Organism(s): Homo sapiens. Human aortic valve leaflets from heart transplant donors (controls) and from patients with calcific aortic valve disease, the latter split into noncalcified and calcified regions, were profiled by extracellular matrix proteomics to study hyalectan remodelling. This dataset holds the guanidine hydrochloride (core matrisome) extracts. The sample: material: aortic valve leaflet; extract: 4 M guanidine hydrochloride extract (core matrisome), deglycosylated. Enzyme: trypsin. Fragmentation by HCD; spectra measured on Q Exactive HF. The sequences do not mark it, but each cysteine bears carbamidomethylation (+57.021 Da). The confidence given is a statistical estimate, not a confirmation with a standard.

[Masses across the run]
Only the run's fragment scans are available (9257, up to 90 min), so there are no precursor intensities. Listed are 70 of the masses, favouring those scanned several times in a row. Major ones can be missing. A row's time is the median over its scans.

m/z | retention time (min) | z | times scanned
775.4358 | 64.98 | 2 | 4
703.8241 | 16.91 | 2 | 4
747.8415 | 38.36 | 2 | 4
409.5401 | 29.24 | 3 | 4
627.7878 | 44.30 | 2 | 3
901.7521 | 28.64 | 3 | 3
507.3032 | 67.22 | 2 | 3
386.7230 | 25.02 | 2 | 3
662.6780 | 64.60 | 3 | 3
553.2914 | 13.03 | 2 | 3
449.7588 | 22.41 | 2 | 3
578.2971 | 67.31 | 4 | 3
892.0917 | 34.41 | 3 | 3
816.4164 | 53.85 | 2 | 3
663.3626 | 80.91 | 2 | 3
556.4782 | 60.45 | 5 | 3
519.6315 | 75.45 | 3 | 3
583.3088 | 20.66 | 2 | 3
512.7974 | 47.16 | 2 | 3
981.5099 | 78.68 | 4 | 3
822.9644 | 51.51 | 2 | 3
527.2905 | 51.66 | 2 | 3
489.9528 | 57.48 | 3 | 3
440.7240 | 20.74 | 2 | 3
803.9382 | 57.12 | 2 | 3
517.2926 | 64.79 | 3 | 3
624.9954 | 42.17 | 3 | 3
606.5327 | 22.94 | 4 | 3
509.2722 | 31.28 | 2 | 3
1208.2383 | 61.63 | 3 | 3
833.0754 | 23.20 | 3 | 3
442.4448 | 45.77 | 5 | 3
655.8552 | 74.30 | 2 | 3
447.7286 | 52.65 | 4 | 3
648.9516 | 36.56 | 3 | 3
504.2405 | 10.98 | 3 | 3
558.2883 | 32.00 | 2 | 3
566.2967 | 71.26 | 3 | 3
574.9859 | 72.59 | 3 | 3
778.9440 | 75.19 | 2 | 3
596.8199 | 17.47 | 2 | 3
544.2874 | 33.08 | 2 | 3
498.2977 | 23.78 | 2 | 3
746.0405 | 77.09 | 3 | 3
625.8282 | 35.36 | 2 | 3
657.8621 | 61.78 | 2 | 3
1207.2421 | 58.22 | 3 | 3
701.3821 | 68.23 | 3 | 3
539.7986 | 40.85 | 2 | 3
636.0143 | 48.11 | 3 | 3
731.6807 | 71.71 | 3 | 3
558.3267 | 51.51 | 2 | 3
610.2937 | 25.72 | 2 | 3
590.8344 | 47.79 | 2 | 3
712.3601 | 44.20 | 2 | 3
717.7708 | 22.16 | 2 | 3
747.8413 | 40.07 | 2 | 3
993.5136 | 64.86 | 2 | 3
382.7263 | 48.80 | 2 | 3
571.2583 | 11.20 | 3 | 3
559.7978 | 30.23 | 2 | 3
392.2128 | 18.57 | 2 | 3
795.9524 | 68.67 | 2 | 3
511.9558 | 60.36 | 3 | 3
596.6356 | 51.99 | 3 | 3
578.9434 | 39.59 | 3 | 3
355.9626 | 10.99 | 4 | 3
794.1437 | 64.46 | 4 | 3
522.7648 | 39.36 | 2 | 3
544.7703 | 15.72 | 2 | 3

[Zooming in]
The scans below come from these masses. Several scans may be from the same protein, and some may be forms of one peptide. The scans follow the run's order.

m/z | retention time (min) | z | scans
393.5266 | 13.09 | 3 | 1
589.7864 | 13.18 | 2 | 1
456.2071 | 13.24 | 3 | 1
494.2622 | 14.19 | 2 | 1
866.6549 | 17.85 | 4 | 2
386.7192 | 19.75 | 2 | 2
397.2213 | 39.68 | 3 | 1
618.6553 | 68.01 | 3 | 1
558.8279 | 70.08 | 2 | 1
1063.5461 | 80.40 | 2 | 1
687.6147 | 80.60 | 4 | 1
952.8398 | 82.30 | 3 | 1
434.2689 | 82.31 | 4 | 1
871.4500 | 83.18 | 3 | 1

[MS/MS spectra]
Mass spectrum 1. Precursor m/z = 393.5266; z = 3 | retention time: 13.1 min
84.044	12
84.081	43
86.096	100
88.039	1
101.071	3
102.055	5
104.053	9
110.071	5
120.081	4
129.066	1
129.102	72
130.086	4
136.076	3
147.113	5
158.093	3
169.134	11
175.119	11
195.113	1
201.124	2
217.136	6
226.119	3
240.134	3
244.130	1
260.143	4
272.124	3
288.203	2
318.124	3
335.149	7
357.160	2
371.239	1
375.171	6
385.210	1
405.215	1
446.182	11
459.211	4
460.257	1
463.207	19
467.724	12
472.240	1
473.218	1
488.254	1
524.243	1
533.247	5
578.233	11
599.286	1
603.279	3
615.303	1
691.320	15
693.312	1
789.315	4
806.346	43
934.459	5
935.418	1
Labelled peaks:
y1 175.119
y2 335.149
y3 463.207
y4 578.233
y5 691.320
y6 806.346
y7++ 467.724
y8++ 533.247
b4 488.254
y1-NH3 158.093
y2-NH3 318.124
y3-NH3 446.182
y6-NH3 789.315
y7-NH3++ 459.211
y8-H2O++ 524.243
a2 217.136
a4 460.257
internal KD 244.130
internal MK 260.143
internal MKD 375.171
internal KDLD 472.240
Imm-Q-NH3 84.044
Imm-K-NH3 84.081
Imm-L/I 86.096
Imm-D 88.039
Imm-Q 101.071
Imm-M 104.053
Candidate peptides:
#1 IMKDLDQCR [0.99]

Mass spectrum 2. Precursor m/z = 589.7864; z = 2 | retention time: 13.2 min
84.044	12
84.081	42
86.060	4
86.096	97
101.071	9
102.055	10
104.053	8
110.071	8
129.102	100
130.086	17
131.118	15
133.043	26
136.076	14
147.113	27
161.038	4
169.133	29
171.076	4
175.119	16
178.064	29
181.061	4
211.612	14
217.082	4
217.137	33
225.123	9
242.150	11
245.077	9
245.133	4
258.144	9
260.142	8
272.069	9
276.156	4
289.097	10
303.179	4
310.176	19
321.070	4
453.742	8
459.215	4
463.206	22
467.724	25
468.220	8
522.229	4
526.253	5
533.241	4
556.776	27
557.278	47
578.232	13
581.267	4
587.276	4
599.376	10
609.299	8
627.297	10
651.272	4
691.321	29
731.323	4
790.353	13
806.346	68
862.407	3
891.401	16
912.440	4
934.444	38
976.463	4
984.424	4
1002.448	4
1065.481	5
The same neutral mass as scan 1, in a different charge state and at about the same time. Recurring here: that scan's y1, y3, y4, y5, y6, y7++ and y8++.
Labelled peaks:
y1 175.119
y3 463.206
y4 578.232
y5 691.321
y6 806.346
y7 934.444
y7++ 467.724
y8 1065.481
y8++ 533.241
b2 245.133
y7-NH3++ 459.215
a2 217.137
parent-NH3++ 581.267
Imm-Q-NH3 84.044
Imm-K-NH3 84.081
Imm-L/I 86.096
Imm-Q 101.071
Imm-M 104.053
Imm-C(cam) 133.043
Candidate peptides:
#1 IMKDLDQCR [0.99]

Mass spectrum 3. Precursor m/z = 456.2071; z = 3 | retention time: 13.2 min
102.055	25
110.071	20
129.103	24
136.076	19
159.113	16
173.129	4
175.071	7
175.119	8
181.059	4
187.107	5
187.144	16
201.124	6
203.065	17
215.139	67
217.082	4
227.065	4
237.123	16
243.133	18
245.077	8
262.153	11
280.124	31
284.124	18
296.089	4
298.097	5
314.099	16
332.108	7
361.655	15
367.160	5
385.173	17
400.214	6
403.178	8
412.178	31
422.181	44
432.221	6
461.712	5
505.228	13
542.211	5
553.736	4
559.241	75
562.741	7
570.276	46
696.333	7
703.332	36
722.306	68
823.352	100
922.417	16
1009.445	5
Labelled peaks:
y1 175.119
y2 262.153
y3 422.181
y4 559.241
y4++ 280.124
y5 722.306
y5++ 361.655
y6 823.352
y6++ 412.178
y7 922.417
y7++ 461.712
y8 1009.445
y8++ 505.228
y9++ 562.741
b2 243.133
y4-NH3 542.211
y6-H2O++ 403.178
y9-H2O++ 553.736
a2 215.139
internal SV-CO 159.113
internal VT-CO 173.129
internal DS-CO 175.071
internal SV 187.107
internal VT 201.124
internal DS 203.065
internal ED-CO 217.082
internal ED-H2O 227.065
internal ED 245.077
internal HC 298.097
internal EDS-H2O 314.099
internal EDS 332.108
Imm-E 102.055
Imm-H 110.071
Imm-Y 136.076
Candidate peptides:
#1 LEDSVTYHCSR [0.99]

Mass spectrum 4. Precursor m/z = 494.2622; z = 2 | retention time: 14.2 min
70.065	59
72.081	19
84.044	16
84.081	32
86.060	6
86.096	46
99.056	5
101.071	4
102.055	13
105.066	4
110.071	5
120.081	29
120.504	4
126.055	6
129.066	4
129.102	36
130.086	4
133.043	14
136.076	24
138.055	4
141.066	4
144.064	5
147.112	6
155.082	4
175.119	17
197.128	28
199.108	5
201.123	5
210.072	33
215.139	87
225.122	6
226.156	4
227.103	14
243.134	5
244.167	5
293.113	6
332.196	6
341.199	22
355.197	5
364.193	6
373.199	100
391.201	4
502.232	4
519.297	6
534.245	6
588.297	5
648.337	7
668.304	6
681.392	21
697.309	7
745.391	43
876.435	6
Labelled peaks:
y1 147.112
y2 244.167
y3 391.201
y4 519.297
y5 648.337
y6 745.391
y6++ 373.199
b2 243.134
y1-H2O 129.102
y1-NH3 130.086
y2-H2O 226.156
y6-CH4SO 681.392
y6-CH4SO++ 341.199
y6-H2O++ 364.193
b2-H2O 225.122
a1 102.055
a2 215.139
internal PE-CO 199.108
internal PE 227.103
internal PEK 355.197
internal PEKM(ox) 502.232
Imm-P 70.065
Imm-E-H2O 84.044
Imm-K-NH3 84.081
Imm-L/I 86.096
Candidate peptides:
#1 ELPEKM(ox)PK [0.99]

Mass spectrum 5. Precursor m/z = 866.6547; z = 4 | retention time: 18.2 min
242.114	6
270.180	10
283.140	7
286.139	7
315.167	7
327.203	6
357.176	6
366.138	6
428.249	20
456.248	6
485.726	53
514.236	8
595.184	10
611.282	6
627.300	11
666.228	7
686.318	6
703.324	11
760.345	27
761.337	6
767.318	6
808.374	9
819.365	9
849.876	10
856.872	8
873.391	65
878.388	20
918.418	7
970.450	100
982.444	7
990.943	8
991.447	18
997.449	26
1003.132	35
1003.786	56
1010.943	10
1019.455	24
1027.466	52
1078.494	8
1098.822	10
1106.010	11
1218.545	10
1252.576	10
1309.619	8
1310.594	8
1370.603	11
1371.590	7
Labelled peaks: none
Candidate peptides: no confident match

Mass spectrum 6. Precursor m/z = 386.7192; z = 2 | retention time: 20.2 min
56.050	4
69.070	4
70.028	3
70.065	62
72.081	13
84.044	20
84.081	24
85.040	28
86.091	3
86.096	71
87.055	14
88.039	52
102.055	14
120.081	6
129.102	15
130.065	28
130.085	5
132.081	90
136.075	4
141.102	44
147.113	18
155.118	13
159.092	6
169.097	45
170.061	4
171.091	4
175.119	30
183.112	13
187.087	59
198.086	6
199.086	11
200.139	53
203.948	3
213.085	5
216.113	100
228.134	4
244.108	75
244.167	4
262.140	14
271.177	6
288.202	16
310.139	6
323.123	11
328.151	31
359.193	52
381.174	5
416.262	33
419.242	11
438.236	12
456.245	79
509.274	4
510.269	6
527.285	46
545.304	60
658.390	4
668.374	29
Labelled peaks: none
Candidate peptides: unassigned

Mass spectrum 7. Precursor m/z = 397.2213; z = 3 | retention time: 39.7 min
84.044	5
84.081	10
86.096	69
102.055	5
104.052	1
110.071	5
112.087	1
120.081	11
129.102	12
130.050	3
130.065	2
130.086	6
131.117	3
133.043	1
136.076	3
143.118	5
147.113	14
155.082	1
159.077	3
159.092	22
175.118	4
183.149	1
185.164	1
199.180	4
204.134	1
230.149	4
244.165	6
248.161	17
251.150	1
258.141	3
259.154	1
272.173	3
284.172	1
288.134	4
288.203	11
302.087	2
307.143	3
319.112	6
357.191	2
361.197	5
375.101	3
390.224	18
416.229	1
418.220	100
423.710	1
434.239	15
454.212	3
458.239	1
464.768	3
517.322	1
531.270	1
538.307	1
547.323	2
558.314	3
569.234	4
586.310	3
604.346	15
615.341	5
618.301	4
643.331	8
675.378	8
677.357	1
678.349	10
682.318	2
Labelled peaks:
y1 147.113
y2 248.161
y3 434.239
y4 547.323
y5 604.346
y6 675.378
b3 361.197
b4 418.220
b5++ 258.141
b6 586.310
b7 643.331
y1-H2O 129.102
y1-NH3 130.086
y2-H2O 230.149
y3-H2O 416.229
a4 390.224
a6 558.314
a7 615.341
internal GP 155.082
internal WT 288.134
internal GLW 357.191
internal GLWT 458.239
Imm-K-NH3 84.081
Imm-L/I 86.096
Imm-R-NH3 112.087
Imm-F 120.081
Imm-W 159.092
Candidate peptides:
#1 RFGGPAGLWTK [0.99]

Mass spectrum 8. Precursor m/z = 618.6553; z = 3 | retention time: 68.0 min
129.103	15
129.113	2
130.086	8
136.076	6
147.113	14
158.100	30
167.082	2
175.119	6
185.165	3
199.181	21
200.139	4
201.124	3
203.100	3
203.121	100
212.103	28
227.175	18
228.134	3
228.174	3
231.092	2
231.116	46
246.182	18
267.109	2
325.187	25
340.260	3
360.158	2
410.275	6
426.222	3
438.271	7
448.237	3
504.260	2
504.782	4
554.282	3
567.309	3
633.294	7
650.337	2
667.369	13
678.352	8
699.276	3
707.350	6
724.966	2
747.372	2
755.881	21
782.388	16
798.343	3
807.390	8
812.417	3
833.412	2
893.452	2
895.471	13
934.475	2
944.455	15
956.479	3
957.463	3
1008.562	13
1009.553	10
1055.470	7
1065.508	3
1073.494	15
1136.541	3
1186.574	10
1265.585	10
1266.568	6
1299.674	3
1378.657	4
Labelled peaks:
y1 147.113
y2 246.182
y6 678.352
y7 807.390
y8 944.455
y9 1073.494
y10 1186.574
y11 1299.674
y11++ 650.337
y12++ 707.350
y13++ 755.881
y13+++ 504.260
y14++ 812.417
b2 231.116
y1-H2O 129.103
y1-NH3 130.086
y9-H2O 1055.470
y13-NH3++ 747.372
a2 203.121
internal LL-CO 199.181
internal NL-CO 200.139
internal PN 212.103
internal LL 227.175
internal NL 228.134
internal EH 267.109
internal LPN 325.187
internal LPNL 438.271
Candidate peptides:
#1 MVLPNLLEHETMAEVK [0.99]

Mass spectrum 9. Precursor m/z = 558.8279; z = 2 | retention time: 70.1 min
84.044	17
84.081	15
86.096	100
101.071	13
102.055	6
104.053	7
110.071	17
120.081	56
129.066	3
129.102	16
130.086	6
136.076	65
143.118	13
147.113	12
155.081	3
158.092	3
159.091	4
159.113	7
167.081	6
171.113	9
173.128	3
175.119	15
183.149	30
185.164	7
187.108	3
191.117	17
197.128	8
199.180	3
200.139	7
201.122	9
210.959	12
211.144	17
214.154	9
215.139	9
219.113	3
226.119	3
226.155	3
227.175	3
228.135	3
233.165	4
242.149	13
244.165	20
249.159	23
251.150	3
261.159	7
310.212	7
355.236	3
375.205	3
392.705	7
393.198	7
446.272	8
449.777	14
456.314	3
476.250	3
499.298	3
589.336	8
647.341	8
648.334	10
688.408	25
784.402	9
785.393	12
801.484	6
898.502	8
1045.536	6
Labelled peaks:
y1 147.113
y2 244.165
y3 375.205
y4 476.250
y5 589.336
y6 688.408
y7 801.484
y8++ 449.777
b2 219.113
y1-H2O 129.102
y1-NH3 130.086
y2-H2O 226.155
a2 191.117
internal PIV 310.212
Imm-K-NH3 84.081
Imm-L/I 86.096
Imm-M 104.053
Imm-F 120.081
Candidate peptides:
#1 FAPIVLTMPK [0.99]

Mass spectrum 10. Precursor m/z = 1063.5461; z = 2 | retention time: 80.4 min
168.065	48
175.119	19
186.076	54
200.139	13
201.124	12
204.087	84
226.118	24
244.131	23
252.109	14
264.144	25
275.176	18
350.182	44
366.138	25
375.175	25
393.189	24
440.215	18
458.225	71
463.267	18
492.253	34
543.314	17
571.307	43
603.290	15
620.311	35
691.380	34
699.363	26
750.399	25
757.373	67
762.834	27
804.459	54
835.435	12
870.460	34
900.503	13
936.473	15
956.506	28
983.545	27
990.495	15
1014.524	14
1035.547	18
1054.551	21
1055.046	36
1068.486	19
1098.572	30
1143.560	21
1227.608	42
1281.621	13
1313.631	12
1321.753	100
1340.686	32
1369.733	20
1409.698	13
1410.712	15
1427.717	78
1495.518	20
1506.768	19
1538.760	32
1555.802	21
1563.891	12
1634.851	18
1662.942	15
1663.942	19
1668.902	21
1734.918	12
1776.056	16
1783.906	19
Labelled peaks:
b4 458.225
b5 571.307
b6 699.363
b10 1143.560
b12 1369.733
b13 1506.768
b14 1634.851
y2-H2O 244.131
b4-H2O 440.215
b11-NH3++ 620.311
a5 543.314
Candidate peptides:
#1 VDKDLQSLEDILHQVEN(deam)K picked at isotope +2 [0.20]
#2 VDKDLQSLEDILHQ(deam)VENK picked at isotope +2 [0.10]

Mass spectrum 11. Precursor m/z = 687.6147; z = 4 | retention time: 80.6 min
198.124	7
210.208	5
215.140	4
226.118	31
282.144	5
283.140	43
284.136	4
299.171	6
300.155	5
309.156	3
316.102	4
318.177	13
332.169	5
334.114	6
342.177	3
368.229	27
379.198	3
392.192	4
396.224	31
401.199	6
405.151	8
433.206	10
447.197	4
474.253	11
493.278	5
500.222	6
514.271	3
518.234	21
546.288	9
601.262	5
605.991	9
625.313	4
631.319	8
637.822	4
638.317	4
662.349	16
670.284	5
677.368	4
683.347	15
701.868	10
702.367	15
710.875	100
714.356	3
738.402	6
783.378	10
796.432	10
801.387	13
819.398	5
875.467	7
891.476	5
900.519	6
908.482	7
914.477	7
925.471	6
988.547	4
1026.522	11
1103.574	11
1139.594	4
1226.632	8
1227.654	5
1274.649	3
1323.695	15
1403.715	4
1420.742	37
Labelled peaks:
y3 318.177
y4 433.206
y5 546.288
y6 683.347
y6++ 342.177
y7 796.432
y8 925.471
y9 1026.522
y11 1226.632
y12 1323.695
y12++ 662.349
y13 1420.742
y13++ 710.875
y13+++ 474.253
y17++ 908.482
y17+++ 605.991
b3 300.155
b4 401.199
y13-NH3 1403.715
y13-H2O++ 701.868
y13-NH3++ 702.367
b3-H2O 282.144
internal PQ-CO 198.124
internal IT 215.140
internal PQ 226.118
internal PQG 283.140
internal QGL 299.171
internal IPQG 396.224
internal ELHL 493.278
Candidate peptides:
#1 IADTN(deam)ITSIPQGLPPSLTELHLDGNK picked at isotope +2 [0.75]
#2 IADTNITSIPQGLPPSLTELHLDGNK picked at isotope +3 [0.10]
Either deamidation, or the instrument picked a heavier isotope.

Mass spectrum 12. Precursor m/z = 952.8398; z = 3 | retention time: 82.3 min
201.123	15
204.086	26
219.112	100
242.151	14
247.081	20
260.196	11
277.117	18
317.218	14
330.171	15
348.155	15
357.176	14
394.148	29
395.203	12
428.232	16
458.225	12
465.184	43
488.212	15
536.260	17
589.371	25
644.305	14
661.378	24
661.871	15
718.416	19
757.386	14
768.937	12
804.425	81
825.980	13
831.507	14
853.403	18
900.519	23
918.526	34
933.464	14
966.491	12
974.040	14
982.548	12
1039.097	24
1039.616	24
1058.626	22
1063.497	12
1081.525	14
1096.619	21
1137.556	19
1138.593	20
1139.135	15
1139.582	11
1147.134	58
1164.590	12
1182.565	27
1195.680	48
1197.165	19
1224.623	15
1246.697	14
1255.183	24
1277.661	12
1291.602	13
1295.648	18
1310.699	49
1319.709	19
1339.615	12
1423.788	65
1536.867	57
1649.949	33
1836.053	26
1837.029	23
Labelled peaks:
y2 260.196
y5 589.371
y6 718.416
y7 831.507
y9 1058.626
y10 1195.680
y11 1310.699
y12 1423.788
y13 1536.867
y13++ 768.937
y14 1649.949
y15 1836.053
y15++ 918.526
y16++ 982.548
y17++ 1039.097
y18++ 1096.619
y19++ 1147.134
b2 219.112
b3 348.155
y16-NH3++ 974.040
b6-H2O 644.305
b21-H2O++ 1224.623
internal VT 201.123
internal LQ 242.151
internal FE 277.117
internal DLQ 357.176
internal LQW 428.232
internal TDLQ 458.225
Candidate peptides:
#1 AFENVTDLQWLILDHNLLENSKIK picked at isotope +3 [0.70]
#2 AFEN(deam)VTDLQWLILDHNLLENSKIK picked at isotope +2 [0.25]
Either deamidation, or the instrument picked a heavier isotope.

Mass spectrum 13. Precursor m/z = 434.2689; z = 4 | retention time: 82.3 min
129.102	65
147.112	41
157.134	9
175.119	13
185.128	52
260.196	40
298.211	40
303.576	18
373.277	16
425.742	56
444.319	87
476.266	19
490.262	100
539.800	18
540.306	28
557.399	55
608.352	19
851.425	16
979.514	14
Labelled peaks:
y1 147.112
y2 260.196
y3 373.277
y4 444.319
y5 557.399
b6 608.352
b8++ 425.742
b9 979.514
b9++ 490.262
b10++ 539.800
y1-H2O 129.102
internal AL-CO 157.134
internal AL 185.128
internal LAL 298.211
Candidate peptides:
#1 KALTGHLEEVVLALLK [0.99]

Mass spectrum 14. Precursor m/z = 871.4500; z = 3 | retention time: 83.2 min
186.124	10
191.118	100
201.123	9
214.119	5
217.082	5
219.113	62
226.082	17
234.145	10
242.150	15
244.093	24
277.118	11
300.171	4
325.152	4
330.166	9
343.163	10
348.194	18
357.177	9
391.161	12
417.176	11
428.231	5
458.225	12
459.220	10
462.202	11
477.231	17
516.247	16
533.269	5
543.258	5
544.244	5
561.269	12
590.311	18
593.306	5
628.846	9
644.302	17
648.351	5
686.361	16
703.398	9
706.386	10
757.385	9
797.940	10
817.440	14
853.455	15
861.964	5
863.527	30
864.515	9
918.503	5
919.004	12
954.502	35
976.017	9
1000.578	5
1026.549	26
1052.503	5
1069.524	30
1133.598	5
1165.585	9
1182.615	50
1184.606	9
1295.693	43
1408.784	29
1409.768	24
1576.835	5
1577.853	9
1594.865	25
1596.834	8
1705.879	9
Labelled peaks:
y2 234.145
y3 348.194
y4 477.231
y5 590.311
y6 703.398
y7 817.440
y8 954.502
y9 1069.524
y10 1182.615
y11 1295.693
y11++ 648.351
y12 1408.784
y13 1594.865
y13++ 797.940
y14++ 861.964
y15++ 918.503
y16++ 976.017
y17++ 1026.549
b2 219.113
b4 462.202
b5 561.269
y4-H2O 459.220
y6-NH3 686.361
y9-NH3 1052.503
y10-NH3 1165.585
y13-H2O 1576.835
y13-NH3 1577.853
y14-NH3 1705.879
y14-NH3++ 853.455
b5-H2O 543.258
b5-NH3 544.244
b6-H2O 644.302
a2 191.118
a5 533.269
internal NV-CO 186.124
internal VT 201.123
internal NV 214.119
internal TD 217.082
internal EN-H2O 226.082
internal LQ 242.150
internal EN 244.093
internal FE 277.118
internal WL 300.171
internal ENV-H2O 325.152
internal TDL 330.166
internal ENV 343.163
internal DLQ 357.177
internal FEN 391.161
internal LQW 428.231
internal TDLQ 458.225
Candidate peptides:
#1 AFENVTDLQWLILDHNLLENSK [0.99]

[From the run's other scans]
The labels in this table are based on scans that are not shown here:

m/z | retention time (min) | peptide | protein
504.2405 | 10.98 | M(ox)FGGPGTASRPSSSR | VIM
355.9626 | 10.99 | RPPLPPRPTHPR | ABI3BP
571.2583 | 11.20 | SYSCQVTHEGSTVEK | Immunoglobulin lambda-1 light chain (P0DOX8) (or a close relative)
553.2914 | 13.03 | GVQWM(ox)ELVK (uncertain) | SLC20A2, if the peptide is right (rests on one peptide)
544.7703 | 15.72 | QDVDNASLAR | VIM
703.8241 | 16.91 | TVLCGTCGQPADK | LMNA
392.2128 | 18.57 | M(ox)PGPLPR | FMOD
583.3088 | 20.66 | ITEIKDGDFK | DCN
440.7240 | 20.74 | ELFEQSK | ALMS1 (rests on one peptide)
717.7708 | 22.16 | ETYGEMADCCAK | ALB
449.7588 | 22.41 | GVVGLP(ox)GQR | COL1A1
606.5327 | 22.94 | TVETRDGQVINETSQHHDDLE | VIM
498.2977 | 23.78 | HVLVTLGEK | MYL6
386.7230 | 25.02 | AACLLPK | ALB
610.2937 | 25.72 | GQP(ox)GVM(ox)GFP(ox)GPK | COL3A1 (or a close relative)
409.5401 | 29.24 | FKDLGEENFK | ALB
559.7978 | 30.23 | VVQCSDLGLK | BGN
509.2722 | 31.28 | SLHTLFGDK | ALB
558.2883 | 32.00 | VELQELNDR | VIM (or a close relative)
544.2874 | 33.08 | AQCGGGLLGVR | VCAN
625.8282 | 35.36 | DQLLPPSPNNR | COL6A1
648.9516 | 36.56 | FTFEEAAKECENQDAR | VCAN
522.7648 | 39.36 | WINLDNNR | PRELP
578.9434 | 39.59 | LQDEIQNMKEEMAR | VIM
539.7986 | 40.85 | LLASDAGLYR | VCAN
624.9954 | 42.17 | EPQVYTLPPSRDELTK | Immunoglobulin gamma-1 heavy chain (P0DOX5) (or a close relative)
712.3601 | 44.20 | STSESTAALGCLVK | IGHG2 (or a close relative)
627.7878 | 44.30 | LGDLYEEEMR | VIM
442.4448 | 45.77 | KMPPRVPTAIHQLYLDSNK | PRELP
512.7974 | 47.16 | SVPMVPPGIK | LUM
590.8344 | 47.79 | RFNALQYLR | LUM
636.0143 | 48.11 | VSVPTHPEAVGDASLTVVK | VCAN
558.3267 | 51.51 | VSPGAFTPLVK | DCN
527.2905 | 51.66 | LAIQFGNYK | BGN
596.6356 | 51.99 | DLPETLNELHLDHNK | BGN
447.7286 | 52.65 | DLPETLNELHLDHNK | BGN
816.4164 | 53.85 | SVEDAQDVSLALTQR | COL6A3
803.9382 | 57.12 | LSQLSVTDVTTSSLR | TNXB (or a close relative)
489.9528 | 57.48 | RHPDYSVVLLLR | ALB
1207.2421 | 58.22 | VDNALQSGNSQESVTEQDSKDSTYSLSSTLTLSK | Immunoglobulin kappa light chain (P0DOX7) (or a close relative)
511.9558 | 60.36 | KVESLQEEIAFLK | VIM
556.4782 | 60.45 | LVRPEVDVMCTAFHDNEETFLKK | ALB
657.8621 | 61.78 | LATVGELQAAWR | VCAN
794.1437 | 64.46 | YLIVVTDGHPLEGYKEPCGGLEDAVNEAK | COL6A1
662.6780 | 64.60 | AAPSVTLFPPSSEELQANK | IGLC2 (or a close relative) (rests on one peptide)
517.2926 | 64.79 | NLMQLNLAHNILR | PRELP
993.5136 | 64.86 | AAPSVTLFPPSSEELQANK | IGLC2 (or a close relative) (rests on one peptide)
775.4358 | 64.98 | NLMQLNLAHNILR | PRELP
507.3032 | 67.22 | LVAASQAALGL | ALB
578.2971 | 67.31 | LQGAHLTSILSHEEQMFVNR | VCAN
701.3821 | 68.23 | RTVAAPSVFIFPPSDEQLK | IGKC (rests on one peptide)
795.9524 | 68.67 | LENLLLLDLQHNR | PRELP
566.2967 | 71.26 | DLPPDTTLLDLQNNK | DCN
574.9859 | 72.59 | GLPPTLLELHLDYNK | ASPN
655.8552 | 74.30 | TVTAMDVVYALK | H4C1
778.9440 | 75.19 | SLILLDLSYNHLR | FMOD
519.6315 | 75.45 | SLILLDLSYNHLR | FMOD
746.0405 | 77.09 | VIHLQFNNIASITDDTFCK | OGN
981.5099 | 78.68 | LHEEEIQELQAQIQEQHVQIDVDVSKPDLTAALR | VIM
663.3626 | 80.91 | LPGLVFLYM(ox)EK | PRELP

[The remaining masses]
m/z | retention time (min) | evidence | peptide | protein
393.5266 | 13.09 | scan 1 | IMKDLDQCR | S100A10
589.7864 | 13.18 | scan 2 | IMKDLDQCR | S100A10
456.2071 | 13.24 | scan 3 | LEDSVTYHCSR | CFB
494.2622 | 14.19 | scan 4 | ELPEKM(ox)PK | DCN
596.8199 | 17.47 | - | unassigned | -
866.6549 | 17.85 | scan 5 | unassigned | -
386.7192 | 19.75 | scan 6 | unassigned | -
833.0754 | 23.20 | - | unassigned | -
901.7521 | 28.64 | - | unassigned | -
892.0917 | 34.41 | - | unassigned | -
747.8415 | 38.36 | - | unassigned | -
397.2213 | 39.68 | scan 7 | RFGGPAGLWTK | OLFML3
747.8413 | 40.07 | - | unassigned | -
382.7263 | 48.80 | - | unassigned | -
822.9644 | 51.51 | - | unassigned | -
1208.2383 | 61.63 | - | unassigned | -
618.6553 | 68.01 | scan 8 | MVLPNLLEHETMAEVK | SFRP1
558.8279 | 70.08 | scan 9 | FAPIVLTMPK | CILP
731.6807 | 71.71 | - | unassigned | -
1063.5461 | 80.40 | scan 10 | VDKDLQSLEDILHQVEN(deam)K picked at isotope +2 (only a guess) | FGG, if the peptide is right
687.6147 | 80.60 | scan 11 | IADTN(deam)ITSIPQGLPPSLTELHLDGNK picked at isotope +2 (uncertain) | DCN
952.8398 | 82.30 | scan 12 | AFENVTDLQWLILDHNLLENSKIK picked at isotope +3 (uncertain) | LUM
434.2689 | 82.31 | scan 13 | KALTGHLEEVVLALLK | ANXA1
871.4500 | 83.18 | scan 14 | AFENVTDLQWLILDHNLLENSK | LUM

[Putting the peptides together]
- Scans 4 and 11: 2 peptides of Decorin (DCN, P07585). These scans cover residues 143-150 and 207-232 of its 359 residues.
- Scans 12 and 14: 2 peptides of Lumican (LUM, P51884). These scans cover residues 85-108 of its 338 residues.